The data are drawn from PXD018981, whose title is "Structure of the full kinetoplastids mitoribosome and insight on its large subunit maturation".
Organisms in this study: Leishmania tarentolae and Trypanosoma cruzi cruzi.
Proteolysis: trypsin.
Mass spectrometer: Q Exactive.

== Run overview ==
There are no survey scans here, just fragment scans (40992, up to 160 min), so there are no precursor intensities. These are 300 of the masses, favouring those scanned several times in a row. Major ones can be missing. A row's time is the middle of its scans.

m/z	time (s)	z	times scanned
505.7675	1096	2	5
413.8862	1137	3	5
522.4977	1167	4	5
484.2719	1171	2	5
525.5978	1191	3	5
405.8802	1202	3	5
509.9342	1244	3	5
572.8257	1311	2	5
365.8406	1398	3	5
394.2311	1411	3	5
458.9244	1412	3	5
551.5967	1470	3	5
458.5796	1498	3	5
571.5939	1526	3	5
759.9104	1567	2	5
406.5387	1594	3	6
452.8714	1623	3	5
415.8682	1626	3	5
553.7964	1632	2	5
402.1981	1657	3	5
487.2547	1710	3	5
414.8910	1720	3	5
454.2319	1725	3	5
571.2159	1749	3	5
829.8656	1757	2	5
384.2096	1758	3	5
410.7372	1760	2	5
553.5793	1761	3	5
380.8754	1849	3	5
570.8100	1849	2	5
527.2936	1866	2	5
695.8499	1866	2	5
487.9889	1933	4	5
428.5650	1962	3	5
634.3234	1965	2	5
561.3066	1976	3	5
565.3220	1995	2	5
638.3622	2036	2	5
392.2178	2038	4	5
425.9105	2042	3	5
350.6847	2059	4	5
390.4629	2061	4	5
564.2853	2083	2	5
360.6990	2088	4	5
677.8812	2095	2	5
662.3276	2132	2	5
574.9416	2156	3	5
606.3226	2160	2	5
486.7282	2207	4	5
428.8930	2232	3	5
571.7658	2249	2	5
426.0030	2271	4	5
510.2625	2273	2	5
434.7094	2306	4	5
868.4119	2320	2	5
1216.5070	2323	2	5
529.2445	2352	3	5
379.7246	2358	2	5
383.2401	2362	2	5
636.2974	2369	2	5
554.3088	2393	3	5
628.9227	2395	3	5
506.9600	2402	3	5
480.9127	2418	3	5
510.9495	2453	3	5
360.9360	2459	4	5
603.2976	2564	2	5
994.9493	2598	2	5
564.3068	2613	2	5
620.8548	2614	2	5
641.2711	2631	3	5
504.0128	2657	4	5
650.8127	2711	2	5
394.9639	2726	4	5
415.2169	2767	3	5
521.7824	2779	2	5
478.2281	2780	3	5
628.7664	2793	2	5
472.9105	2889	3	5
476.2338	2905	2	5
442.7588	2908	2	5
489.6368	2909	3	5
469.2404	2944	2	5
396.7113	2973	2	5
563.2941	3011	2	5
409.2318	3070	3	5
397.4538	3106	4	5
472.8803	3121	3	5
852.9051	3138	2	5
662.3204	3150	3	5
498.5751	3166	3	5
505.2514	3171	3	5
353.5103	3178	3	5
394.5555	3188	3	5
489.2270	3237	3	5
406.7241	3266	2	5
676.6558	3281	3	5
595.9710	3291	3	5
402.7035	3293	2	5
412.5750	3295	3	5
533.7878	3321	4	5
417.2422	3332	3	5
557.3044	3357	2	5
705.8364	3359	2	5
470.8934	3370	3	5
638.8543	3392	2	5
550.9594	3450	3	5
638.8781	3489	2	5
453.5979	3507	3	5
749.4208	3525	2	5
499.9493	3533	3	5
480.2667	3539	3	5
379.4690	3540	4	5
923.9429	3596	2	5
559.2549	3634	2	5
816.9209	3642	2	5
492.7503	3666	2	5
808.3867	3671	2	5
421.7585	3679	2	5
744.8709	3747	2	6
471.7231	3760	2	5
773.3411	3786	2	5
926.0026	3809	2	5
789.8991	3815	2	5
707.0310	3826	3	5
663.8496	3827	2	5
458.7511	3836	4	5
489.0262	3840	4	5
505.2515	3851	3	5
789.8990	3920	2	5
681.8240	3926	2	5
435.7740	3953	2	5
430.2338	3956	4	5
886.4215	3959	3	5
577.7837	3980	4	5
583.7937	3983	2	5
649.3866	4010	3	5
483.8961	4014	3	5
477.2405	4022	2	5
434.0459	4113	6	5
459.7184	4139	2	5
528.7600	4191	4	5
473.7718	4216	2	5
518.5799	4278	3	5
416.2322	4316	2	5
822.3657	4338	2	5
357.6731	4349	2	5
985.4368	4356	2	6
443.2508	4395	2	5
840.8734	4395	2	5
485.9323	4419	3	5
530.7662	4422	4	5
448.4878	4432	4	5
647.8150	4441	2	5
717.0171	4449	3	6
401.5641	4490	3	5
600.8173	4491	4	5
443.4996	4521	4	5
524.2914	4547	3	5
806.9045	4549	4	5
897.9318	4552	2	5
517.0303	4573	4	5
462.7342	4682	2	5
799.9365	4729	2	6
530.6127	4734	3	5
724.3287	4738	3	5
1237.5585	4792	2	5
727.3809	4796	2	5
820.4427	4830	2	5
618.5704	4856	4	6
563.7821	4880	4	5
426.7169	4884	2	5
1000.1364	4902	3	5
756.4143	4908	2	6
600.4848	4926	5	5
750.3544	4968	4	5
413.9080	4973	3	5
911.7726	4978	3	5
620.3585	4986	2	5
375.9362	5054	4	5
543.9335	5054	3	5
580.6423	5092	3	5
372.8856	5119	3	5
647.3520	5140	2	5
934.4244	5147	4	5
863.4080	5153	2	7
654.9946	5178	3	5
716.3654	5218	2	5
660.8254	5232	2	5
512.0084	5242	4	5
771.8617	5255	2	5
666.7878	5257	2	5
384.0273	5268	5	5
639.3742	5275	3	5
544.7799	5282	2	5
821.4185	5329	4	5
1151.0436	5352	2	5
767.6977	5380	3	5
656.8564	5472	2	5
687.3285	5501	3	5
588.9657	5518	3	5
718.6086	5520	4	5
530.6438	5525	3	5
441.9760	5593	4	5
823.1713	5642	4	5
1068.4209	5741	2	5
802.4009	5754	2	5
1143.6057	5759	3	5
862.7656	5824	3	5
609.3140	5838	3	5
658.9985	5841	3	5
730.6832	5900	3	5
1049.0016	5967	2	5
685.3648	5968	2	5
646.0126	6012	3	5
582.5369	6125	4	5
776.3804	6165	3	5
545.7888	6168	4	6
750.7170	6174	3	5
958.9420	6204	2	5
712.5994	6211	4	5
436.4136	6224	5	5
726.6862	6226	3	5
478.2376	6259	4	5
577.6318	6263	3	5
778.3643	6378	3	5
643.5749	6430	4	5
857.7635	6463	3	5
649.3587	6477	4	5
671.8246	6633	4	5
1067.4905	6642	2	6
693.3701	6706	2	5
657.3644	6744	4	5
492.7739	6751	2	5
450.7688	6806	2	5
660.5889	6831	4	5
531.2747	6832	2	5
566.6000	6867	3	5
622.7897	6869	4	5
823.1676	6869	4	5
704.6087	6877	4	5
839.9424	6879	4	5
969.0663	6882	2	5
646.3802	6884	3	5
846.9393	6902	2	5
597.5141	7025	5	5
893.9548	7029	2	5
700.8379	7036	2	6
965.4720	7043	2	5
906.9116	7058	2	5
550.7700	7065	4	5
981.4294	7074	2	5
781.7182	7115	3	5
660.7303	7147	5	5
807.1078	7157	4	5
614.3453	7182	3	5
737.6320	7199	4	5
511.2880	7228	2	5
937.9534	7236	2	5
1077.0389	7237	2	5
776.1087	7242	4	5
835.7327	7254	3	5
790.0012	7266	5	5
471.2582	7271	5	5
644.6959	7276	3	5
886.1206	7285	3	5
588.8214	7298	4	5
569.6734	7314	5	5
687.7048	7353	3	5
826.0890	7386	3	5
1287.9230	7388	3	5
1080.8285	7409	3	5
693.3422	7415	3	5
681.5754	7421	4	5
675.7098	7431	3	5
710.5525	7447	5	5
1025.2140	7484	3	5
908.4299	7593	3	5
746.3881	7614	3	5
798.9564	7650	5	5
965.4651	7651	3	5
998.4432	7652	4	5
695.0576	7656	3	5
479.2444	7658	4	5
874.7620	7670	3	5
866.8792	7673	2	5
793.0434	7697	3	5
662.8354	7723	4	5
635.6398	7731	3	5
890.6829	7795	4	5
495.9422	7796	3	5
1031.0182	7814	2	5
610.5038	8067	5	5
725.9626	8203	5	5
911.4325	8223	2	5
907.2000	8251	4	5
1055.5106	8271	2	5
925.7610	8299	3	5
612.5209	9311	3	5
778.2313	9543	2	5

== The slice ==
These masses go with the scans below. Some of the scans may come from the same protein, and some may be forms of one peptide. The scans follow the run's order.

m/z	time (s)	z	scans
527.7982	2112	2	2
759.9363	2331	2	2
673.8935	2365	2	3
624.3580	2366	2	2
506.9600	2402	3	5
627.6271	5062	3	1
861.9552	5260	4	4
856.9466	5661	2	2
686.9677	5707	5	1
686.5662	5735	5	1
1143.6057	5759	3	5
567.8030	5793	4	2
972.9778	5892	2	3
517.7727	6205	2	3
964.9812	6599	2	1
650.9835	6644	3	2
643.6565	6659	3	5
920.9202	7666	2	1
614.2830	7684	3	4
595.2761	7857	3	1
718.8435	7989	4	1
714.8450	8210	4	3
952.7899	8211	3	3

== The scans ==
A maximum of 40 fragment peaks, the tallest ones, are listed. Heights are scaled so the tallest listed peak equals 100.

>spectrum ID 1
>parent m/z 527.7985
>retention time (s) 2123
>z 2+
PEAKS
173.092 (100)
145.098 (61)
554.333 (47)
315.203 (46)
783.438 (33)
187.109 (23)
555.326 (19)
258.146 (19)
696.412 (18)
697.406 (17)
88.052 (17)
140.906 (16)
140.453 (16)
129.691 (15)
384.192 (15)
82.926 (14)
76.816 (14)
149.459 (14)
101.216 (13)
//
Proposed peptide: TAVSAAPAAPAK - 0.90
Peak labels: 145.098: a2, 173.092: b2, 187.109: int(VS), 258.146: int(AVS), 315.203: y3, 554.333: y6, 696.412: y8, 783.438: y9

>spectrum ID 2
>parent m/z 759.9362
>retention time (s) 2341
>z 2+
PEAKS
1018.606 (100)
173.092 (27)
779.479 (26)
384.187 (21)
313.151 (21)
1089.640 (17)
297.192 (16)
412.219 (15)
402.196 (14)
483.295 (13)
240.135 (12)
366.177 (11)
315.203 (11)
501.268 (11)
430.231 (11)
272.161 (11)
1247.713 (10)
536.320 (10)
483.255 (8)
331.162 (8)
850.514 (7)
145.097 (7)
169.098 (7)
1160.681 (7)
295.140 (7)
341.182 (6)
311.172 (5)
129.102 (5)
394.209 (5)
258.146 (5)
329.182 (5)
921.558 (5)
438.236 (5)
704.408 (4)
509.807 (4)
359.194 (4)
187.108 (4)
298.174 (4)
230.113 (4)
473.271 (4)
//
Relative to scan 1, the neutral mass is about 464.28 Da heavier. Recurring here: that scan's b2 and y3. Shifted by that mass: that scan's y6 to 1018.606 (y11 here), y8 to 1160.681 (y13 here), y9 to 1247.713 (y14 here).
Proposed peptide: TAVSAAPAAPAKPAPAK - 0.99
Peak labels: 129.102: y1-H2O, 145.097: a2, 169.098: int(AP), 173.092: b2, 187.108: int(VS), 230.113: int(SAA), 240.135: int(AAP), 258.146: int(AVS), 272.161: b3, 297.192: y3-H2O, 298.174: y3-NH3, 311.172: int(AAPA), 315.203: y3, 329.182: int(AVSA), 341.182: b4-H2O, 359.194: b4, 412.219: b5-H2O, 430.231: b5, 473.271: a6, 483.255: b6-H2O, 483.295: y5, 501.268: b6, 509.807: y11++, 536.320: int(PAAPAK), 779.479: y8, 850.514: y9, 921.558: y10, 1018.606: y11, 1089.640: y12, 1160.681: y13, 1247.713: y14

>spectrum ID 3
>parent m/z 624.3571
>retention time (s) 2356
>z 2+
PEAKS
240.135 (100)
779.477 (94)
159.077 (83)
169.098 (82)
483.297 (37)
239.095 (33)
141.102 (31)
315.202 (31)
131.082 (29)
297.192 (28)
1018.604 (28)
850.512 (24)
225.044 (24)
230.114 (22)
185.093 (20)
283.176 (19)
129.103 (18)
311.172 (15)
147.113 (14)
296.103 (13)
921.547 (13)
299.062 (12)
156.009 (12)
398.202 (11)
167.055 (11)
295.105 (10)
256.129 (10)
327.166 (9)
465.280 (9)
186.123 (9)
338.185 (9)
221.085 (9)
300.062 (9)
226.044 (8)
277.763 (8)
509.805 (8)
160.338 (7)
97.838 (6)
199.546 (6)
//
Against scan 2, the neutral mass is about 271.16 Da lighter. Recurring here: scan 2's y3, y5, y8, y9, y10, y11 and y11++. Shifted by that mass: that scan's b5 to 159.077 (b2 here), b6 to 230.114 (b3 here).
Proposed peptide: SAAPAAPAKPAPAK - 0.99
Peak labels: 129.103: y1-H2O, 131.082: a2, 141.102: int(AP-CO), 147.113: y1, 159.077: b2, 169.098: int(AP), 230.114: b3, 240.135: int(AAP), 297.192: y3-H2O, 311.172: int(AAPA), 315.202: y3, 327.166: b4, 398.202: b5, 465.280: int(PAKPA), 483.297: y5, 509.805: y11++, 779.477: y8, 850.512: y9, 921.547: y10, 1018.604: y11

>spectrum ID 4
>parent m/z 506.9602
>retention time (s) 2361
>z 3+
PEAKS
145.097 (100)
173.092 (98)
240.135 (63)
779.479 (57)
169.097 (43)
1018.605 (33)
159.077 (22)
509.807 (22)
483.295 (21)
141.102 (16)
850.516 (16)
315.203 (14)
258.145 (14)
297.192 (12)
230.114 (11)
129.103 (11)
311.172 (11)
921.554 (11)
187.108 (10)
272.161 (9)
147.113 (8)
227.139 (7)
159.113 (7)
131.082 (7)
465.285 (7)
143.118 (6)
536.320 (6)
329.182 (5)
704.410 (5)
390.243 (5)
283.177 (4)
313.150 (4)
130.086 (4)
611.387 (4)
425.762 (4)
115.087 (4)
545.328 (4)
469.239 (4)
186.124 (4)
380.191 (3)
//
The same neutral mass as scan 2, in a different charge state and at about the same time. Shared peaks include that scan's b3, y3, y5, y8, y9, y10, y11 and y11++.
Proposed peptide: TAVSAAPAAPAKPAPAK - 0.99
Peak labels: 129.103: y1-H2O, 130.086: y1-NH3, 131.082: int(SA-CO), 141.102: int(AP-CO), 145.097: a2, 147.113: y1, 159.077: int(SA), 159.113: int(VS-CO), 169.097: int(AP), 173.092: b2, 187.108: int(VS), 230.114: int(SAA), 240.135: int(AAP), 258.145: int(AVS), 272.161: b3, 297.192: y3-H2O, 311.172: int(AAPA), 315.203: y3, 329.182: int(AVSA), 390.243: y8++, 425.762: y9++, 465.285: int(PAKPA), 483.295: y5, 509.807: y11++, 536.320: int(PAAPAK), 545.328: y12++, 611.387: y6, 779.479: y8, 850.516: y9, 921.554: y10, 1018.605: y11

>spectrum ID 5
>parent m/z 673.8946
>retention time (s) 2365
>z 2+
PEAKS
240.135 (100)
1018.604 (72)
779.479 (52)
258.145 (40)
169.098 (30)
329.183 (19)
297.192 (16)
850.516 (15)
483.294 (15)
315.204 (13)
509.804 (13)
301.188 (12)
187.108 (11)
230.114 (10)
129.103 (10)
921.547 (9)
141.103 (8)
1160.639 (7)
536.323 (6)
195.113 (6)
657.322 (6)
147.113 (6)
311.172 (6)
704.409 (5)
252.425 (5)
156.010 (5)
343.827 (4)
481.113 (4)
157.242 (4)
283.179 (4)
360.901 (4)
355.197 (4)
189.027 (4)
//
Relative to scan 3, the neutral mass is about 99.08 Da heavier. Recurring here: scan 3's y1, y3, y5, y8, y9, y10, y11 and y11++. Moved by the same mass: that scan's b2 to 258.145 (b3 here), b3 to 329.183 (b4 here).
Proposed peptide: VSAAPAAPAKPAPAK - 0.99
Peak labels: 129.103: y1-H2O, 147.113: y1, 169.098: b2-H2O, 187.108: b2, 230.114: int(SAA), 240.135: b3-H2O, 258.145: b3, 297.192: y3-H2O, 301.188: a4, 311.172: b4-H2O, 315.204: y3, 329.183: b4, 483.294: y5, 509.804: y11++, 536.323: int(PAAPAK), 779.479: y8, 850.516: y9, 921.547: y10, 1018.604: y11

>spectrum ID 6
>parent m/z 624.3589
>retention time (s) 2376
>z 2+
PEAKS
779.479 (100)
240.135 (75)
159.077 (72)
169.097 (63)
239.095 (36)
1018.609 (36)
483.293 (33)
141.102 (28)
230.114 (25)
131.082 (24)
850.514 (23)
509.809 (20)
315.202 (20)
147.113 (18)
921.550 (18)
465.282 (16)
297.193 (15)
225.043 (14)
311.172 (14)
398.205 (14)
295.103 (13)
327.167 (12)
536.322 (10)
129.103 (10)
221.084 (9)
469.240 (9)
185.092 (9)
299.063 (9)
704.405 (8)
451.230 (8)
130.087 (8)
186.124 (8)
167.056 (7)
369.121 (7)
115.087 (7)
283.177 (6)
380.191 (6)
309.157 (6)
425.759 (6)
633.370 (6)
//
The same precursor as scan 3 and at about the same time. Recurring here: scan 3's y1, y3, y5, y8, y9, y10, y11 and y11++.
Proposed peptide: SAAPAAPAKPAPAK - 0.99
Peak labels: 129.103: y1-H2O, 130.087: y1-NH3, 131.082: a2, 141.102: int(AP-CO), 147.113: y1, 159.077: b2, 169.097: int(AP), 230.114: b3, 240.135: int(AAP), 297.193: y3-H2O, 309.157: b4-H2O, 311.172: int(AAPA), 315.202: y3, 327.167: b4, 380.191: b5-H2O, 398.205: b5, 425.759: y9++, 451.230: b6-H2O, 465.282: int(PAKPA), 469.240: b6, 483.293: y5, 509.809: y11++, 536.322: int(PAAPAK), 779.479: y8, 850.514: y9, 921.550: y10, 1018.609: y11

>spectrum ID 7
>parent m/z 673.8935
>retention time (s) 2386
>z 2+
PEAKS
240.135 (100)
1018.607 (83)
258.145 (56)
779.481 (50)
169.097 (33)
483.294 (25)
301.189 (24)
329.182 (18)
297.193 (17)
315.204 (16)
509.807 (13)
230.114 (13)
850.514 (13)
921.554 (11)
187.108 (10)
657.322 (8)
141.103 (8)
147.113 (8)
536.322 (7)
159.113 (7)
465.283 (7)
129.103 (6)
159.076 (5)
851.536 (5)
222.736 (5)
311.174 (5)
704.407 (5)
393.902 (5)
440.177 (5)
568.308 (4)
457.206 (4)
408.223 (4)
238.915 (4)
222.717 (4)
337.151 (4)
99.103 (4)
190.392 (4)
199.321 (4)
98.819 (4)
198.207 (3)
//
Same precursor as scan 5 and at about the same time. Shared peaks include that scan's y1, y3, y5, y8, y9, y10, y11 and y11++.
Proposed peptide: VSAAPAAPAKPAPAK - 0.99
Peak labels: 129.103: y1-H2O, 147.113: y1, 159.076: int(SA), 159.113: a2, 169.097: b2-H2O, 187.108: b2, 230.114: int(SAA), 240.135: b3-H2O, 258.145: b3, 297.193: y3-H2O, 301.189: a4, 311.174: b4-H2O, 315.204: y3, 329.182: b4, 408.223: b5-H2O, 465.283: int(PAKPA), 483.294: y5, 509.807: y11++, 536.322: int(PAAPAK), 568.308: b7, 779.481: y8, 850.514: y9, 921.554: y10, 1018.607: y11

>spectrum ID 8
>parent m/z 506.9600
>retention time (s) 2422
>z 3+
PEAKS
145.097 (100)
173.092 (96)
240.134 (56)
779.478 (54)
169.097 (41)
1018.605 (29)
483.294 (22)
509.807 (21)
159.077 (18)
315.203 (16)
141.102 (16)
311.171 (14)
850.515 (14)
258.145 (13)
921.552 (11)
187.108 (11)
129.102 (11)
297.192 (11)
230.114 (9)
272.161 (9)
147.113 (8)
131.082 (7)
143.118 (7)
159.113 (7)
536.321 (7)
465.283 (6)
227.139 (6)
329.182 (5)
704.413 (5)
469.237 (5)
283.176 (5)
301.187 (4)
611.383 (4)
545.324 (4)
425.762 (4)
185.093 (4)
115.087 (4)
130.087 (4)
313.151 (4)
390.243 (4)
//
Same neutral mass as scan 2, at another charge. Shared peaks include that scan's b3, y3, y5, y8, y9, y10, y11 and y11++.
Proposed peptide: TAVSAAPAAPAKPAPAK - 0.99
Peak labels: 129.102: y1-H2O, 130.087: y1-NH3, 131.082: int(SA-CO), 141.102: int(AP-CO), 145.097: a2, 147.113: y1, 159.077: int(SA), 159.113: int(VS-CO), 169.097: int(AP), 173.092: b2, 187.108: int(VS), 230.114: int(SAA), 240.134: int(AAP), 258.145: int(AVS), 272.161: b3, 297.192: y3-H2O, 311.171: int(AAPA), 315.203: y3, 329.182: int(AVSA), 390.243: y8++, 425.762: y9++, 465.283: int(PAKPA), 483.294: y5, 509.807: y11++, 536.321: int(PAAPAK), 545.324: y12++, 611.383: y6, 779.478: y8, 850.515: y9, 921.552: y10, 1018.605: y11

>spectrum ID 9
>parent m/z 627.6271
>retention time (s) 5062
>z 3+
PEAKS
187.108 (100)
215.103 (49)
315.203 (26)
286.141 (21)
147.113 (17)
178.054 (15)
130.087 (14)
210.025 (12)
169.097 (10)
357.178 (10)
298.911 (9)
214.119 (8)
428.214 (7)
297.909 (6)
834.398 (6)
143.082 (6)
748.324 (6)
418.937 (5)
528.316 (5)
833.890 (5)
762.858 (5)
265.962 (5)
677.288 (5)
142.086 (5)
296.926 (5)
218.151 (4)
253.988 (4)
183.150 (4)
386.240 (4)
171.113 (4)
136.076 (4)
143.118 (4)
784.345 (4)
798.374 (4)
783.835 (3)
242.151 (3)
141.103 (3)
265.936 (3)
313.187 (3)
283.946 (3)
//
Proposed peptide: DVAAAVASGTAGSAADAAAPAK with a calcium ion in place of two protons (+37.947 Da) (unlocalised) - 0.40
Peak labels: 130.087: y1-NH3, 141.103: int(AP-CO), 143.082: int(AA), 143.118: int(VA-CO), 147.113: y1, 169.097: int(AP), 171.113: int(VA), 187.108: a2, 214.119: int(AAA), 215.103: b2, 218.151: y2, 242.151: int(VAA), 286.141: b3, 313.187: int(VAAA), 315.203: y3, 357.178: b4, 386.240: y4, 428.214: b5, 528.316: y6, 762.858: y18++, 798.374: y19++, 833.890: y20++, 834.398: y20++ 13C

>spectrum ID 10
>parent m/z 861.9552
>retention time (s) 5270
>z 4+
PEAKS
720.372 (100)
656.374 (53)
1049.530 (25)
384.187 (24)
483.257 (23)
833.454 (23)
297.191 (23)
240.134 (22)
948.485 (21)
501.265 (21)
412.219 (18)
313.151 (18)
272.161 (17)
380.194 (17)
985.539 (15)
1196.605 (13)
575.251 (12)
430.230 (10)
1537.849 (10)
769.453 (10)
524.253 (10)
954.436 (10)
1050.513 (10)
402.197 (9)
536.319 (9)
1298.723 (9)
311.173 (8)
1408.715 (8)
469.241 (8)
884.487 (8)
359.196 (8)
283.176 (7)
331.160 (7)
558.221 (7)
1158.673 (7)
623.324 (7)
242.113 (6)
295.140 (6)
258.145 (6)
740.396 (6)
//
Relative to scan 2, this peptide measures about 1925.93 Da heavier. The peaks in common include that scan's b3, b4, b5 and b6.
Proposed peptide: TAVSAAPAAPAKPAPAKGTPPANPNFTDIPVTTM(ox)R - 0.90
Peak labels: 240.134: int(AAP), 258.145: int(AVS), 272.161: b3, 297.191: int(PAK), 311.173: int(AAPA), 359.196: b4, 380.194: int(PPAN), 412.219: b5-H2O, 430.230: b5, 483.257: b6-H2O, 501.265: b6, 524.253: y4, 536.319: int(PAAPAK), 575.251: int(PNFTD), 623.324: y5, 656.374: y6-CH4SO, 720.372: y6, 740.396: b9, 769.453: y7-CH4SO, 833.454: y7, 884.487: y8-CH4SO, 948.485: y8, 985.539: y9-CH4SO, 1049.530: y9, 1196.605: y10

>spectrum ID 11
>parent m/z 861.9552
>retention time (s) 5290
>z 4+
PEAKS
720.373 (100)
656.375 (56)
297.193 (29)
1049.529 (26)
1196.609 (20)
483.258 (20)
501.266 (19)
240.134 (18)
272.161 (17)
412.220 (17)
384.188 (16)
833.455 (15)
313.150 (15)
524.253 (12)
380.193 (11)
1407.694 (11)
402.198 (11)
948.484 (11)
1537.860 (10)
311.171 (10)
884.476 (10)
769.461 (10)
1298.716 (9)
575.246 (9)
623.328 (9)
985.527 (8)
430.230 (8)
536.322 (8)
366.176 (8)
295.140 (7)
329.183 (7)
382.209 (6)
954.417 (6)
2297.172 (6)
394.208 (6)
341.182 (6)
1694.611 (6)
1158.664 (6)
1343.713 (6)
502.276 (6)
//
The same precursor as scan 10 and at about the same time. Shared peaks include that scan's b5, b6, y4, y6, y7, y8, y9 and y10.
Proposed peptide: TAVSAAPAAPAKPAPAKGTPPANPNFTDIPVTTM(ox)R - 0.90
Peak labels: 240.134: int(AAP), 272.161: b3, 297.193: int(PAK), 311.171: int(AAPA), 329.183: int(AVSA), 341.182: b4-H2O, 380.193: int(PPAN), 412.220: b5-H2O, 430.230: b5, 483.258: b6-H2O, 501.266: b6, 524.253: y4, 536.322: int(PAAPAK), 575.246: int(PNFTD), 656.375: y6-CH4SO, 720.373: y6, 769.461: y7-CH4SO, 833.455: y7, 948.484: y8, 985.527: y9-CH4SO, 1049.529: y9, 1196.609: y10, 1407.694: y12

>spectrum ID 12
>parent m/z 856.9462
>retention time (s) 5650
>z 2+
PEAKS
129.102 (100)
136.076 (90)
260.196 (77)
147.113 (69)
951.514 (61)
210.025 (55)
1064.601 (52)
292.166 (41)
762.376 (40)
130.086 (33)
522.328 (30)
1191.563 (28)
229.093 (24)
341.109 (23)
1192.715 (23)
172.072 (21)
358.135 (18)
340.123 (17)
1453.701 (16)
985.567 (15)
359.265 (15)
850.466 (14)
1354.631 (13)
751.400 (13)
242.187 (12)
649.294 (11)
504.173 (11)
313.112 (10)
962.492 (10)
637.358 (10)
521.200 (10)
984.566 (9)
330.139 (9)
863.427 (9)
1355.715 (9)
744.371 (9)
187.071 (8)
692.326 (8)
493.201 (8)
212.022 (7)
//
Proposed peptide: GNGEYKITVNDYVIK - 0.99
Peak labels: 129.102: y1-H2O, 130.086: y1-NH3, 136.076: immonium Y, 147.113: y1, 172.072: b2, 187.071: int(GE), 229.093: b3, 242.187: y2-H2O, 260.196: y2, 292.166: int(YK), 330.139: a4, 340.123: b4-H2O, 341.109: b4-NH3, 358.135: b4, 359.265: y3, 493.201: a5, 504.173: b5-NH3, 521.200: b5, 522.328: y4, 637.358: y5, 649.294: b6, 744.371: b7-H2O, 751.400: y6, 762.376: b7, 850.466: y7, 863.427: b8, 951.514: y8, 962.492: b9, 1064.601: y9, 1191.563: b11, 1354.631: b12, 1453.701: b13

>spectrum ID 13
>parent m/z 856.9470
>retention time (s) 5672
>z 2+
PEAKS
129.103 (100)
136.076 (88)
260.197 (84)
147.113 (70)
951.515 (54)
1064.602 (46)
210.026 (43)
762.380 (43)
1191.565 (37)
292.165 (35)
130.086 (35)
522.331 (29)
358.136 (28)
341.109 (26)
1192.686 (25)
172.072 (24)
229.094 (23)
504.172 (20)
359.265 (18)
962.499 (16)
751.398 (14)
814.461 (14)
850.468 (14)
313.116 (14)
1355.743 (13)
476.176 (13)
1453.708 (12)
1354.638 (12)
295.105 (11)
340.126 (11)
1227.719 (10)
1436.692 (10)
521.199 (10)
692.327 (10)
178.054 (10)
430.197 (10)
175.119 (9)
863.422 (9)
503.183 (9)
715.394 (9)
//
The same precursor as scan 12 and at about the same time. Recurring here: scan 12's y1, y2, y3, y4, y6, y7, y8 and y9.
Proposed peptide: GNGEYKITVNDYVIK - 0.99
Peak labels: 129.103: y1-H2O, 130.086: y1-NH3, 136.076: immonium Y, 147.113: y1, 172.072: b2, 229.094: b3, 260.197: y2, 292.165: int(YK), 340.126: b4-H2O, 341.109: b4-NH3, 358.136: b4, 359.265: y3, 430.197: int(TVND), 503.183: b5-H2O, 504.172: b5-NH3, 521.199: b5, 522.331: y4, 751.398: y6, 762.380: b7, 850.468: y7, 863.422: b8, 951.515: y8, 962.499: b9, 1064.602: y9, 1191.565: b11, 1192.686: y10, 1354.638: b12, 1453.708: b13

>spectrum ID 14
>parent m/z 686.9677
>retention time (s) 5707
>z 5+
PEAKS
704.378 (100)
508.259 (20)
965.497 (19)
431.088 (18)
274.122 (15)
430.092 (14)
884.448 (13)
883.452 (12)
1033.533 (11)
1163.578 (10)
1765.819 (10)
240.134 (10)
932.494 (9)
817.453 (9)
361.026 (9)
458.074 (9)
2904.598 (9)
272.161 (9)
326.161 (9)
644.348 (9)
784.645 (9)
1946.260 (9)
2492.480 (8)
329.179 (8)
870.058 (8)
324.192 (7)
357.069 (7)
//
Proposed peptide: TAVSAAPAAPAKPAPAKGTPPANPNFTDIPVTTMR as its M+2 isotope - 0.60
Peak labels: 240.134: int(AAP), 272.161: b3, 508.259: y4, 704.378: y6, 817.453: y7, 932.494: y8, 1033.533: y9, 1163.578: y10-NH3

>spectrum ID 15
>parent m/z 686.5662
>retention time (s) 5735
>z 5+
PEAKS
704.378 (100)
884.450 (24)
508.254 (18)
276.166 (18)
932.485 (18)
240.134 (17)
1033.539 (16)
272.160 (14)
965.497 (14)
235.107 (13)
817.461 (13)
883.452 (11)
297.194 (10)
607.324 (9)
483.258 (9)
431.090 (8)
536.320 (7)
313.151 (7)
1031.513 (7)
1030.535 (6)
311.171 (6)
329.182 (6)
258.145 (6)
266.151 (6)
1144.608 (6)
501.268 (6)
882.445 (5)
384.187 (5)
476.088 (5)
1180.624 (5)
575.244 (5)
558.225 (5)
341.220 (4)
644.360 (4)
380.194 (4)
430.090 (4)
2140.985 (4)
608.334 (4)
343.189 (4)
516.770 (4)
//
Compared with scan 10, this peptide measures about 16.00 Da lighter. Shared peaks include that scan's b3 and b6. Shifted by that mass: scan 10's y4 to 508.254, y5 to 607.324, y6 to 704.378, y7 to 817.461, y8 to 932.485.
Proposed peptide: TAVSAAPAAPAKPAPAKGTPPANPNFTDIPVTTMR - 0.90
Peak labels: 240.134: int(AAP), 258.145: int(AVS), 266.151: int(PAP), 272.160: b3, 297.194: int(PAK), 311.171: int(AAPA), 329.182: int(AVSA), 380.194: int(PPAN), 483.258: b6-H2O, 501.268: b6, 508.254: y4, 536.320: int(PAAPAK), 575.244: int(PNFTD), 607.324: y5, 704.378: y6, 817.461: y7, 932.485: y8, 1033.539: y9

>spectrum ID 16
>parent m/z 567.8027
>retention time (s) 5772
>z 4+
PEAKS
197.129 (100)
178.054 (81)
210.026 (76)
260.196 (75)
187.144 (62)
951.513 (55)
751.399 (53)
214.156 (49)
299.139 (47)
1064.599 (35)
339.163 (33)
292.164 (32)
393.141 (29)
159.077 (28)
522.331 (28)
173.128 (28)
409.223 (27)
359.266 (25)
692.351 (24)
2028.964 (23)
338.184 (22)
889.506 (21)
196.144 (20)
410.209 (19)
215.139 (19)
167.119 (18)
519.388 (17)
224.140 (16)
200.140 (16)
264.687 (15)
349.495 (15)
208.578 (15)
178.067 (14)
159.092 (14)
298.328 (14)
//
Relative to scan 13, the neutral mass is about 555.30 Da heavier. The peaks in common include scan 13's y2, y3, y4, y6, y8 and y9.
Proposed peptide: QLNAKGN(deam)GEYKITVNDYVIK - 0.90
Peak labels: 214.156: a2, 224.140: b2-H2O, 260.196: y2, 338.184: b3-H2O, 339.163: b3-NH3, 359.266: y3, 393.141: int(NDY), 409.223: b4-H2O, 410.209: b4-NH3, 522.331: y4, 751.399: y6, 951.513: y8, 1064.599: y9

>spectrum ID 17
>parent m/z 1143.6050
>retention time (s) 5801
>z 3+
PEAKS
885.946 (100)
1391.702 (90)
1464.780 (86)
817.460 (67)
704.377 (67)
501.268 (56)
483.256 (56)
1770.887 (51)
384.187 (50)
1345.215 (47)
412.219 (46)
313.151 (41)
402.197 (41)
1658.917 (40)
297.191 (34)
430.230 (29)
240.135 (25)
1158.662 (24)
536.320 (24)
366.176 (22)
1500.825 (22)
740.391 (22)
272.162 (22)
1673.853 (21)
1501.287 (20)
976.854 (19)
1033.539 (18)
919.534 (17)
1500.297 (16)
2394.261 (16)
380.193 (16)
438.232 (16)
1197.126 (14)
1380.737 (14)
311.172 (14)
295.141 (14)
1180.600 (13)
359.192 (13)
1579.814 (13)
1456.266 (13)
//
The same neutral mass as scan 15, in a different charge state. Shared peaks include scan 15's b3, b6, y6, y7 and y9.
Proposed peptide: TAVSAAPAAPAKPAPAKGTPPANPNFTDIPVTTMR - 0.90
Peak labels: 240.135: int(AAP), 272.162: b3, 297.191: int(PAK), 311.172: int(AAPA), 359.192: b4, 380.193: int(PPAN), 412.219: b5-H2O, 430.230: b5, 483.256: b6-H2O, 501.268: b6, 536.320: int(PAAPAK), 704.377: y6, 740.391: b9, 817.460: y7, 885.946: y16++, 1033.539: y9, 1180.600: y10, 1197.126: y23++, 1345.215: y26++, 1380.737: y27++, 1391.702: y12, 1456.266: y29-NH3++, 1464.780: y29++, 1500.297: y30++, 1658.917: b19, 1673.853: y15, 1770.887: y16

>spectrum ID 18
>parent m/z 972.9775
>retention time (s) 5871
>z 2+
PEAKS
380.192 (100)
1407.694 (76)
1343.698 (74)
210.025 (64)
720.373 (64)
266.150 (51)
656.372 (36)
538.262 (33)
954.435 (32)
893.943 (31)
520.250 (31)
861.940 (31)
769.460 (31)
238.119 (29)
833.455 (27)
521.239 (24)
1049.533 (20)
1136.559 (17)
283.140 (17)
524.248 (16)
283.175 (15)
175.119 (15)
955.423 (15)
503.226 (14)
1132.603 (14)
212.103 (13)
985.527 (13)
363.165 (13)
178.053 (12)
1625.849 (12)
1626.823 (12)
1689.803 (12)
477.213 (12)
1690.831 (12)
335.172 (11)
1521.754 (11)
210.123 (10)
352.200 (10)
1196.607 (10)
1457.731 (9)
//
Relative to scan 10, this peptide measures about 1499.85 Da lighter. Recurring here: that scan's y4, y6, y7, y9 and y10.
Proposed peptide: GTPPANPNFTDIPVTTM(ox)R - 0.99
Peak labels: 175.119: y1, 238.119: b3-H2O, 266.150: int(PPA), 283.140: int(PAN), 335.172: b4-H2O, 363.165: int(NFT), 380.192: int(PPAN), 520.250: b6-H2O, 521.239: b6-NH3, 524.248: y4, 538.262: b6, 656.372: y6-CH4SO, 720.373: y6, 769.460: y7-CH4SO, 833.455: y7, 861.940: y16-CH4SO++, 893.943: y16++, 985.527: y9-CH4SO, 1049.533: y9, 1132.603: y10-CH4SO, 1196.607: y10, 1343.698: y12-CH4SO, 1407.694: y12, 1457.731: y13-CH4SO, 1521.754: y13

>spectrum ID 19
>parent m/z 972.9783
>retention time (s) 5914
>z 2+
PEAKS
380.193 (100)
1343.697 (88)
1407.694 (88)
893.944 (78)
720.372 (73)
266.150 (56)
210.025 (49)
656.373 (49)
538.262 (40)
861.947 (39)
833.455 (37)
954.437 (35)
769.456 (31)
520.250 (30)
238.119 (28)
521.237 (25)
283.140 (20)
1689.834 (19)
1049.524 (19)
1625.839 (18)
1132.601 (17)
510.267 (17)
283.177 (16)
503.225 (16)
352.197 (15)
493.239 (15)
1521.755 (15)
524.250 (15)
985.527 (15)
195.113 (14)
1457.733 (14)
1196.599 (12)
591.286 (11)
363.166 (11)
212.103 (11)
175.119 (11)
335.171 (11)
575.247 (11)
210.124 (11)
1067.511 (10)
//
The same precursor as scan 18. Recurring here: scan 18's y1, y4, y6, y7, y9, y10, y12 and y16++.
Proposed peptide: GTPPANPNFTDIPVTTM(ox)R - 0.99
Peak labels: 175.119: y1, 195.113: int(PP), 212.103: int(NP), 238.119: b3-H2O, 266.150: int(PPA), 283.140: int(PAN), 335.171: b4-H2O, 363.166: int(NFT), 380.193: int(PPAN), 510.267: a6, 520.250: b6-H2O, 521.237: b6-NH3, 524.250: y4, 538.262: b6, 575.247: int(PNFTD), 591.286: int(PPANPN), 656.373: y6-CH4SO, 720.372: y6, 769.456: y7-CH4SO, 833.455: y7, 861.947: y16-CH4SO++, 893.944: y16++, 985.527: y9-CH4SO, 1049.524: y9, 1132.601: y10-CH4SO, 1196.599: y10, 1343.697: y12-CH4SO, 1407.694: y12, 1457.733: y13-CH4SO, 1689.834: y15

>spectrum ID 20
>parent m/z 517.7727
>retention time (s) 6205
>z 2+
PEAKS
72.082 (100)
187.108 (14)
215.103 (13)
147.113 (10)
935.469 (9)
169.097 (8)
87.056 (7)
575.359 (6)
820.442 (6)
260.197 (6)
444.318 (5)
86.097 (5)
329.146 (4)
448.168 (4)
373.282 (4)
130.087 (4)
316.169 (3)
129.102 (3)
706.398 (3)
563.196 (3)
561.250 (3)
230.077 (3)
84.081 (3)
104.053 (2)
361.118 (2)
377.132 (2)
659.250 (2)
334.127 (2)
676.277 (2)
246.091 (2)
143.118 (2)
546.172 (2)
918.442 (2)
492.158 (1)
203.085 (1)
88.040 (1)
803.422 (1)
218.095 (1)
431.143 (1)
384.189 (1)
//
Proposed peptide: VDNMMALIK - 0.99
Peak labels: 72.082: immonium V, 84.081: immonium K-NH3, 86.097: immonium L/I, 87.056: immonium N, 88.040: immonium D, 104.053: immonium M, 129.102: y1-H2O, 130.087: y1-NH3, 147.113: y1, 187.108: a2, 203.085: int(MA), 215.103: b2, 218.095: int(NM-CO), 230.077: int(DN), 246.091: int(NM), 260.197: y2, 316.169: int(MAL), 329.146: b3, 334.127: int(MMA), 361.118: int(DNM), 373.282: y3, 377.132: int(NMM), 444.318: y4, 448.168: int(NMMA), 492.158: int(DNMM), 575.359: y5, 706.398: y6, 803.422: y7-NH3, 820.442: y7, 918.442: y8-NH3, 935.469: y8

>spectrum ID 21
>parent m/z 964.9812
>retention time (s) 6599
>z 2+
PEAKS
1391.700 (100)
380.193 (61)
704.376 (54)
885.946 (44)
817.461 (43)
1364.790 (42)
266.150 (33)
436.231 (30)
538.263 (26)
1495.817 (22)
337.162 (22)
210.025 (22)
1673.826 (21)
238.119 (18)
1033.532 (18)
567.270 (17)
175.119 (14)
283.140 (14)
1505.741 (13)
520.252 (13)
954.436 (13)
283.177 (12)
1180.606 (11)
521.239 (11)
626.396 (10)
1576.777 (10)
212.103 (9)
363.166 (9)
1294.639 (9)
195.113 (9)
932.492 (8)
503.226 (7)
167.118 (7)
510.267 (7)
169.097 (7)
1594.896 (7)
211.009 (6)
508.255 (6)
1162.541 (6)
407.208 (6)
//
Compared with scan 18, this peptide measures about 15.99 Da lighter. Recurring here: scan 18's b6 and y1. Shifted by that mass: scan 18's y4 to 508.255, y6 to 704.376, y7 to 817.461, y9 to 1033.532, y10 to 1180.606.
Proposed peptide: GTPPANPNFTDIPVTTMR - 0.99
Peak labels: 167.118: int(PP-CO), 169.097: int(PA), 175.119: y1, 195.113: int(PP), 212.103: int(NP), 238.119: b3-H2O, 266.150: int(PPA), 283.140: int(PAN), 363.166: int(NFT), 380.193: int(PPAN), 407.208: y3, 508.255: y4, 510.267: a6, 520.252: b6-H2O, 521.239: b6-NH3, 538.263: b6, 704.376: y6, 817.461: y7, 885.946: y16++, 932.492: y8, 1033.532: y9, 1180.606: y10, 1294.639: y11, 1391.700: y12, 1505.741: y13, 1576.777: y14, 1673.826: y15

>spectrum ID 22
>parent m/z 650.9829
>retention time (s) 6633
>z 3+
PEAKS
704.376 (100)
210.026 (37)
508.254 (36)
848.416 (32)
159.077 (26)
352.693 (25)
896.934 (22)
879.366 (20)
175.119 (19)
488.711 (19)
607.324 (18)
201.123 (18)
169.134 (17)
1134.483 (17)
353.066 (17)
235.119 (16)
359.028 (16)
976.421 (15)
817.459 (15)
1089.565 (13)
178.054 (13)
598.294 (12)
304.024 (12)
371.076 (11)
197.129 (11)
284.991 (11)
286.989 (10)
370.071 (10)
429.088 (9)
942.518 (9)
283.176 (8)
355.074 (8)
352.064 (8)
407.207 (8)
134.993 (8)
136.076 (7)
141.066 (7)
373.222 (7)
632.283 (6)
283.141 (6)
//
Proposed peptide: GTPPANPNFTDIPVTTMR with a sodium ion in place of a proton (+21.982 Da) (unlocalised) - 0.40
Peak labels: 141.066: b2-H2O, 159.077: b2, 169.134: int(PV-CO), 175.119: y1, 197.129: int(PV), 201.123: int(VT), 283.141: int(PAN), 352.693: y6++, 407.207: y3, 508.254: y4, 598.294: y16+++, 607.324: y5, 704.376: y6, 817.459: y7, 848.416: y15++, 896.934: y16++, 1134.483: b11

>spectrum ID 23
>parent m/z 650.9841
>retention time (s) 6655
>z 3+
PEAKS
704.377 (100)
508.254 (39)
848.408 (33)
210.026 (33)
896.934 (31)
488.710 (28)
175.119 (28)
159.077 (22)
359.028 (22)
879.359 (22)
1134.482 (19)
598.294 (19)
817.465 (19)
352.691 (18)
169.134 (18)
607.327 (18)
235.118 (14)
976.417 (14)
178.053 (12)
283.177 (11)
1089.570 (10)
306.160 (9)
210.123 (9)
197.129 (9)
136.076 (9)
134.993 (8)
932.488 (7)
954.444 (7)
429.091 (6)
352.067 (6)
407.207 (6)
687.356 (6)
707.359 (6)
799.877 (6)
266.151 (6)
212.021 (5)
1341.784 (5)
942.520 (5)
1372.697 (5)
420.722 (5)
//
Against scan 21, this peptide measures about 21.98 Da heavier. Shared peaks include that scan's y1, y3, y4, y6 and y7. Shifted by that mass, divided by the ion's charge: that scan's y16++ to 896.934.
Proposed peptide: GTPPANPNFTDIPVTTMR with a sodium ion in place of a proton (+21.982 Da); the site is not settled - 0.90
Peak labels: 159.077: b2, 169.134: int(PV-CO), 175.119: y1, 197.129: int(PV), 266.151: int(PPA), 306.160: y2, 352.691: y6++, 407.207: y3, 508.254: y4, 598.294: y16+++, 607.327: y5, 687.356: y6-NH3, 704.377: y6, 799.877: y14++, 817.465: y7, 848.408: y15++, 896.934: y16++, 1134.482: b11

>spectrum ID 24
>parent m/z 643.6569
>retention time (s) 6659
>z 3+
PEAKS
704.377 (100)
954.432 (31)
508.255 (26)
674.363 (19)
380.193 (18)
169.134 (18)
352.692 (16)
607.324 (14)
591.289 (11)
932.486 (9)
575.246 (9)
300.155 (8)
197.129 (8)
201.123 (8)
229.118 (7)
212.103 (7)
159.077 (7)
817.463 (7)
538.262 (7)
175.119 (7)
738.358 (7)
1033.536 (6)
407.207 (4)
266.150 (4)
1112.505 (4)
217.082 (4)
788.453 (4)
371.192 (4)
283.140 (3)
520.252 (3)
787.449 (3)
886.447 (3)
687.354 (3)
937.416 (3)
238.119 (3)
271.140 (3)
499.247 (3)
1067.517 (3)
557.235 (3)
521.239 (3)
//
Same neutral mass as scan 21, at another charge. The peaks in common include that scan's b6, y1, y3, y4, y6, y7, y8 and y9.
Proposed peptide: GTPPANPNFTDIPVTTMR - 0.99
Peak labels: 159.077: b2, 169.134: int(PV-CO), 175.119: y1, 197.129: int(PV), 201.123: int(VT), 212.103: int(NP), 217.082: int(TD), 229.118: int(DI), 238.119: b3-H2O, 266.150: int(PPA), 283.140: int(PAN), 352.692: y6++, 380.193: int(PPAN), 407.207: y3, 508.255: y4, 520.252: b6-H2O, 521.239: b6-NH3, 538.262: b6, 575.246: int(PNFTD), 591.289: int(PPANPN), 607.324: y5, 687.354: y6-NH3, 704.377: y6, 817.463: y7, 932.486: y8, 1033.536: y9, 1112.505: b11

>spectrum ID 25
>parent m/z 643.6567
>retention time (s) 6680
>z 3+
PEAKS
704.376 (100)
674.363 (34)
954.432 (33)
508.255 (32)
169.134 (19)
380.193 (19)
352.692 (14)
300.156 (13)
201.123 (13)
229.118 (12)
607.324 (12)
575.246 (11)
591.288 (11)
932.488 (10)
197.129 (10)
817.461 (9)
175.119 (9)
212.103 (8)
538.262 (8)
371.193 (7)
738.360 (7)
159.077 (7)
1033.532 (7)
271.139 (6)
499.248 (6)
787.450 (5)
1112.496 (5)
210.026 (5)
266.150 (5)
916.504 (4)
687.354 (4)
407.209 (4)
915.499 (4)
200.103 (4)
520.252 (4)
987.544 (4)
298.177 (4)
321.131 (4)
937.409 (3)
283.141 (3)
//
Same neutral mass as scan 21, at another charge. Shared peaks include scan 21's b6, y1, y3, y4, y6, y7, y8 and y9.
Proposed peptide: GTPPANPNFTDIPVTTMR - 0.99
Peak labels: 159.077: b2, 169.134: int(PV-CO), 175.119: y1, 197.129: int(PV), 201.123: int(VT), 212.103: int(NP), 229.118: int(DI), 266.150: int(PPA), 283.141: int(PAN), 298.177: int(PVT), 352.692: y6++, 380.193: int(PPAN), 407.209: y3, 508.255: y4, 520.252: b6-H2O, 538.262: b6, 575.246: int(PNFTD), 591.288: int(PPANPN), 607.324: y5, 687.354: y6-NH3, 704.376: y6, 817.461: y7, 932.488: y8, 1033.532: y9, 1112.496: b11

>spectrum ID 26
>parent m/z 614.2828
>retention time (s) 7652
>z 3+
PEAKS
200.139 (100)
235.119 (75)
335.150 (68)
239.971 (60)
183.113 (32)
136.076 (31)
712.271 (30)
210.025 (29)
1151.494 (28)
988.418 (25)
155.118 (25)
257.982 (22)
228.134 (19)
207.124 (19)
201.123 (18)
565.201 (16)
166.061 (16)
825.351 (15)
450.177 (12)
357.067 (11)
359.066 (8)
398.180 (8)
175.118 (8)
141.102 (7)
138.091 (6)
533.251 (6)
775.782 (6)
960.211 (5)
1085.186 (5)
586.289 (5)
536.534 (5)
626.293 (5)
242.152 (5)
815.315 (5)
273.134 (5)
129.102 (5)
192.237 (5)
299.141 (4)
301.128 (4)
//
Proposed peptide: NLDIPHYYLFDDC(cam)R - 0.99
Peak labels: 136.076: immonium Y, 175.118: y1, 200.139: a2, 207.124: int(PH-CO), 228.134: b2, 235.119: int(PH), 273.134: int(HY-CO), 301.128: int(HY), 335.150: y2, 398.180: int(PHY), 450.177: y3, 565.201: y4, 712.271: y5, 825.351: y6, 988.418: y7, 1151.494: y8

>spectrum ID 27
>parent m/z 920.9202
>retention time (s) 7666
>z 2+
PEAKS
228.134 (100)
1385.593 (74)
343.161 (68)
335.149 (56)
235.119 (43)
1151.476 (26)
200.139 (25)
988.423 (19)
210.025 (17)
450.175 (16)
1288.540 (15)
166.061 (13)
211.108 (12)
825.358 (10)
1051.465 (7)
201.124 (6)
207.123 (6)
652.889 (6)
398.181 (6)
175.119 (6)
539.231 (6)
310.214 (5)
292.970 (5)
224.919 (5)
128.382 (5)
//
The same neutral mass as scan 26, in a different charge state and at about the same time. The peaks in common include that scan's b2, y1, y2, y3, y6, y7 and y8.
Proposed peptide: NLDIPHYYLFDDC(cam)R - 0.99
Peak labels: 175.119: y1, 200.139: a2, 207.123: int(PH-CO), 211.108: b2-NH3, 228.134: b2, 235.119: int(PH), 335.149: y2, 343.161: b3, 398.181: int(PHY), 450.175: y3, 825.358: y6, 988.423: y7, 1151.476: y8, 1288.540: y9, 1385.593: y10

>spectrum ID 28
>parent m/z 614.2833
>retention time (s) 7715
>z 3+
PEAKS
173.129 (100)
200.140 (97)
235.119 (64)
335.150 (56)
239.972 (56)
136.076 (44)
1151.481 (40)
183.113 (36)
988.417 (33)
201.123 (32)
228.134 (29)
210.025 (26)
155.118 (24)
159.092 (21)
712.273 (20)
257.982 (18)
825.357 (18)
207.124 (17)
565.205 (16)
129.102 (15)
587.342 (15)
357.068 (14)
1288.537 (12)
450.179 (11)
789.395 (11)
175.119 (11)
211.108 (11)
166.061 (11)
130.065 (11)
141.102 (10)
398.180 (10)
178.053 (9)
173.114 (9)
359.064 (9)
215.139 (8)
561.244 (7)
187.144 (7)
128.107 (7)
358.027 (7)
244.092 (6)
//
The same precursor as scan 26. Recurring here: that scan's y1, y2, y3, y4, y5, y6, y7 and y8.
Proposed peptide: NLDIPHYYLFDDC(cam)R - 0.99
Peak labels: 136.076: immonium Y, 175.119: y1, 200.140: a2, 207.124: int(PH-CO), 211.108: b2-NH3, 228.134: b2, 235.119: int(PH), 335.150: y2, 398.180: int(PHY), 450.179: y3, 561.244: int(PHYY), 565.205: y4, 712.273: y5, 825.357: y6, 988.417: y7, 1151.481: y8, 1288.537: y9

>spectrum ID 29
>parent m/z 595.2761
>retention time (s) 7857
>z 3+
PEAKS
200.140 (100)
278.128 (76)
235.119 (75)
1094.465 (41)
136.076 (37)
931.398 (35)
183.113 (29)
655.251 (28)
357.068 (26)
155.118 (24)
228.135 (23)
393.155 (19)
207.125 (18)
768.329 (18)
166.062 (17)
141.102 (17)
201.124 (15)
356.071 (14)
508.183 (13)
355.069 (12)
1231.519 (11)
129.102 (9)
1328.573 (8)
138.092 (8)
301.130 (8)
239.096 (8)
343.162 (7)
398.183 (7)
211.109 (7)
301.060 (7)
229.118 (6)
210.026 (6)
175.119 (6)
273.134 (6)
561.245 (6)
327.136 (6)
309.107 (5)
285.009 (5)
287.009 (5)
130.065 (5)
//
Compared with scan 27, the neutral mass is about 57.02 Da lighter. The peaks in common include scan 27's b2, b3 and y1. Shifted by that mass: scan 27's y2 to 278.128, y3 to 393.155, y6 to 768.329, y7 to 931.398, y8 to 1094.465.
Proposed peptide: NLDIPHYYLFDDCR - 0.99
Peak labels: 136.076: immonium Y, 175.119: y1, 200.140: a2, 201.124: int(LD-CO), 207.125: int(PH-CO), 211.109: b2-NH3, 228.135: b2, 229.118: int(LD), 235.119: int(PH), 273.134: int(HY-CO), 278.128: y2, 301.130: int(HY), 327.136: int(YY), 343.162: b3, 393.155: y3, 398.183: int(PHY), 508.183: y4, 561.245: int(PHYY), 655.251: y5, 768.329: y6, 931.398: y7, 1094.465: y8, 1231.519: y9, 1328.573: y10

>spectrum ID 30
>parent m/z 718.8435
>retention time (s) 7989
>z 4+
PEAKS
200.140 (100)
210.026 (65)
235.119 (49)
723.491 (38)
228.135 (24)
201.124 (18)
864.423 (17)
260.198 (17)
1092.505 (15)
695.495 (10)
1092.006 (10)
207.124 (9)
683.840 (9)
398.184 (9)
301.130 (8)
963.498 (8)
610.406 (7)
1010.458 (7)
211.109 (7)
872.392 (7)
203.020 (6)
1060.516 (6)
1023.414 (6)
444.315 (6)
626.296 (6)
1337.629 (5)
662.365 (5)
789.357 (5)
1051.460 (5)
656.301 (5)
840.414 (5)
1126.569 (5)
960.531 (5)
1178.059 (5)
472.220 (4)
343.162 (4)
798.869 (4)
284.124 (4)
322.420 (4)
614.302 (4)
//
Proposed peptide: NLDIPHYYLFDDC(cam)RVDNM(ox)MALIK - 0.45 / NLDIPHYYLFDDC(cam)RVDNMM(ox)ALIK - 0.40
Same sequence; the site is what is uncertain.
Peak labels (best match): 200.140: a2, 211.109: b2-NH3, 228.135: b2, 260.198: y2, 343.162: b3, 398.184: int(PHY), 444.315: y4, 683.840: y11++, 798.869: y13++, 872.392: y14++, 1010.458: y16++, 1092.006: y17++, 1092.505: y17++ 13C
Likely co-fragmented peptide: IRNLLLPPNYVDSSTLWR [z=3] - 610.406: b5, 662.365: y5, 723.491: b6, 864.423: y7, 963.498: y8

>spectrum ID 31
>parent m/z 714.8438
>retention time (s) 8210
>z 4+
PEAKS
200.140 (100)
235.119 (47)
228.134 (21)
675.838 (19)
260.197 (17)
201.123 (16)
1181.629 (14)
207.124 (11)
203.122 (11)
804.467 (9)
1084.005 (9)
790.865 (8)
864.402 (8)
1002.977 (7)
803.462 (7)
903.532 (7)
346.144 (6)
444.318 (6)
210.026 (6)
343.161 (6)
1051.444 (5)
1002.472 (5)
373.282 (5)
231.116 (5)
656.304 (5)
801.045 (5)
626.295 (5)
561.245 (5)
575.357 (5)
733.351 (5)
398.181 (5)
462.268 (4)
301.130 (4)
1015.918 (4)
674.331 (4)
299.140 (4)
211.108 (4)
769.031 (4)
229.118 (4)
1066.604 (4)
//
Compared with scan 20, this peptide measures about 1821.82 Da heavier. Recurring here: scan 20's y2, y3, y4 and y5.
Proposed peptide: NLDIPHYYLFDDC(cam)RVDNMMALIK - 0.99
Peak labels: 200.140: a2, 201.123: int(LD-CO), 207.124: int(PH-CO), 211.108: b2-NH3, 228.134: b2, 229.118: int(LD), 235.119: int(PH), 260.197: y2, 301.130: int(HY), 343.161: b3, 373.282: y3, 398.181: int(PHY), 444.318: y4, 561.245: int(PHYY), 575.357: y5, 674.331: int(PHYYL), 675.838: y11++, 733.351: y12++, 790.865: y13++, 801.045: y19+++, 864.402: y14++, 1002.472: y16++, 1002.977: y16++ 13C, 1084.005: y17++

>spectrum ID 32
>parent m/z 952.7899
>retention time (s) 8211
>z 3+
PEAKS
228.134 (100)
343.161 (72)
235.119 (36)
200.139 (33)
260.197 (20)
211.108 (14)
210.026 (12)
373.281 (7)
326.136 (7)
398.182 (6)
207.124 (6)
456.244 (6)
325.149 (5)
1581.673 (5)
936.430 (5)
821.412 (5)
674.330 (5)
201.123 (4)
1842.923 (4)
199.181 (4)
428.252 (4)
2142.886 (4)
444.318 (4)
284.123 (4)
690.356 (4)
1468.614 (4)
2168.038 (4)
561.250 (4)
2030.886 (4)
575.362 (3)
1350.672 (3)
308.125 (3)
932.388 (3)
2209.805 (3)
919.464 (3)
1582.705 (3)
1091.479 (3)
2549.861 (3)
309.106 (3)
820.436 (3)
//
Same neutral mass as scan 31, at another charge and at about the same time. Recurring here: that scan's b2, b3, y2, y3, y4 and y5.
Proposed peptide: NLDIPHYYLFDDC(cam)RVDNMMALIK - 0.90
Peak labels: 200.139: a2, 207.124: int(PH-CO), 211.108: b2-NH3, 228.134: b2, 235.119: int(PH), 260.197: y2, 325.149: b3-H2O, 326.136: b3-NH3, 343.161: b3, 373.281: y3, 398.182: int(PHY), 428.252: a4, 444.318: y4, 456.244: b4, 561.250: int(PHYY), 575.362: y5, 674.330: int(PHYYL), 690.356: b6, 820.436: y7, 1350.672: y11

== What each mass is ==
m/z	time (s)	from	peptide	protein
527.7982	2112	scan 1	TAVSAAPAAPAK	Dihydrolipoamide acetyltransferase component of pyruvate dehydrogenase complex (A0A640KUM4)
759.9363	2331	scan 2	TAVSAAPAAPAKPAPAK	Dihydrolipoamide acetyltransferase component of pyruvate dehydrogenase complex (A0A640KUM4)
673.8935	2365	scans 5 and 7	VSAAPAAPAKPAPAK	Dihydrolipoamide acetyltransferase component of pyruvate dehydrogenase complex (A0A640KUM4)
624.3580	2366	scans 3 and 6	SAAPAAPAKPAPAK	Dihydrolipoamide acetyltransferase component of pyruvate dehydrogenase complex (A0A640KUM4)
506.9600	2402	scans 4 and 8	TAVSAAPAAPAKPAPAK	Dihydrolipoamide acetyltransferase component of pyruvate dehydrogenase complex (A0A640KUM4)
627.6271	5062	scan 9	DVAAAVASGTAGSAADAAAPAK with a calcium ion in place of two protons (+37.947 Da); the site is not settled (only a guess)	Dihydrolipoamide acetyltransferase component of pyruvate dehydrogenase complex (A0A640KUM4), if the peptide is right
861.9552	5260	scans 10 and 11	TAVSAAPAAPAKPAPAKGTPPANPNFTDIPVTTM(ox)R	Dihydrolipoamide acetyltransferase component of pyruvate dehydrogenase complex (A0A640KUM4)
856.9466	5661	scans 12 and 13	GNGEYKITVNDYVIK	Dihydrolipoamide acetyltransferase component of pyruvate dehydrogenase complex (A0A640KUM4)
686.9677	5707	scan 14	TAVSAAPAAPAKPAPAKGTPPANPNFTDIPVTTMR as its M+2 isotope (uncertain)	Dihydrolipoamide acetyltransferase component of pyruvate dehydrogenase complex (A0A640KUM4), if the peptide is right
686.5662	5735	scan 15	TAVSAAPAAPAKPAPAKGTPPANPNFTDIPVTTMR	Dihydrolipoamide acetyltransferase component of pyruvate dehydrogenase complex (A0A640KUM4)
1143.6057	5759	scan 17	TAVSAAPAAPAKPAPAKGTPPANPNFTDIPVTTMR	Dihydrolipoamide acetyltransferase component of pyruvate dehydrogenase complex (A0A640KUM4)
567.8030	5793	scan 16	QLNAKGN(deam)GEYKITVNDYVIK	Dihydrolipoamide acetyltransferase component of pyruvate dehydrogenase complex (A0A640KUM4)
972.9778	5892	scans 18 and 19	GTPPANPNFTDIPVTTM(ox)R	Dihydrolipoamide acetyltransferase component of pyruvate dehydrogenase complex (A0A640KUM4)
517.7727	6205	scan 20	VDNMMALIK	Dihydrolipoamide acetyltransferase component of pyruvate dehydrogenase complex (A0A640KUM4)
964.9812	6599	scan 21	GTPPANPNFTDIPVTTMR	Dihydrolipoamide acetyltransferase component of pyruvate dehydrogenase complex (A0A640KUM4)
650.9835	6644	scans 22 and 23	GTPPANPNFTDIPVTTMR, carrying a sodium ion in place of a proton (+21.982 Da) at an undetermined site	Dihydrolipoamide acetyltransferase component of pyruvate dehydrogenase complex (A0A640KUM4)
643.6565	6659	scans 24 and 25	GTPPANPNFTDIPVTTMR	Dihydrolipoamide acetyltransferase component of pyruvate dehydrogenase complex (A0A640KUM4)
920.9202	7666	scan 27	NLDIPHYYLFDDC(cam)R	Dihydrolipoamide acetyltransferase component of pyruvate dehydrogenase complex (A0A640KUM4)
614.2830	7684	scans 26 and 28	NLDIPHYYLFDDC(cam)R	Dihydrolipoamide acetyltransferase component of pyruvate dehydrogenase complex (A0A640KUM4)
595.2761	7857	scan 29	NLDIPHYYLFDDCR	Dihydrolipoamide acetyltransferase component of pyruvate dehydrogenase complex (A0A640KUM4)
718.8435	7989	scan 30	NLDIPHYYLFDDC(cam)RVDNM(ox)MALIK (site uncertain)	Dihydrolipoamide acetyltransferase component of pyruvate dehydrogenase complex (A0A640KUM4)
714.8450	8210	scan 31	NLDIPHYYLFDDC(cam)RVDNMMALIK	Dihydrolipoamide acetyltransferase component of pyruvate dehydrogenase complex (A0A640KUM4)
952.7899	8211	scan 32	NLDIPHYYLFDDC(cam)RVDNMMALIK	Dihydrolipoamide acetyltransferase component of pyruvate dehydrogenase complex (A0A640KUM4)

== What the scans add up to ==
- Scans 1, 2, 3, 4, 5, 6, 7, 8, 10, 11, 12, 13, 15, 16, 17, 18, 19, 20, 21, 23, 24, 25, 26, 27, 28, 29, 30, 31 and 32: 11 peptides of Dihydrolipoamide acetyltransferase component of pyruvate dehydrogenase complex (LtaPh_3627200, A0A640KUM4). These scans cover residues 204-238 and 250-292 of its 463 residues. Scans 9, 14 and 22 may belong here too.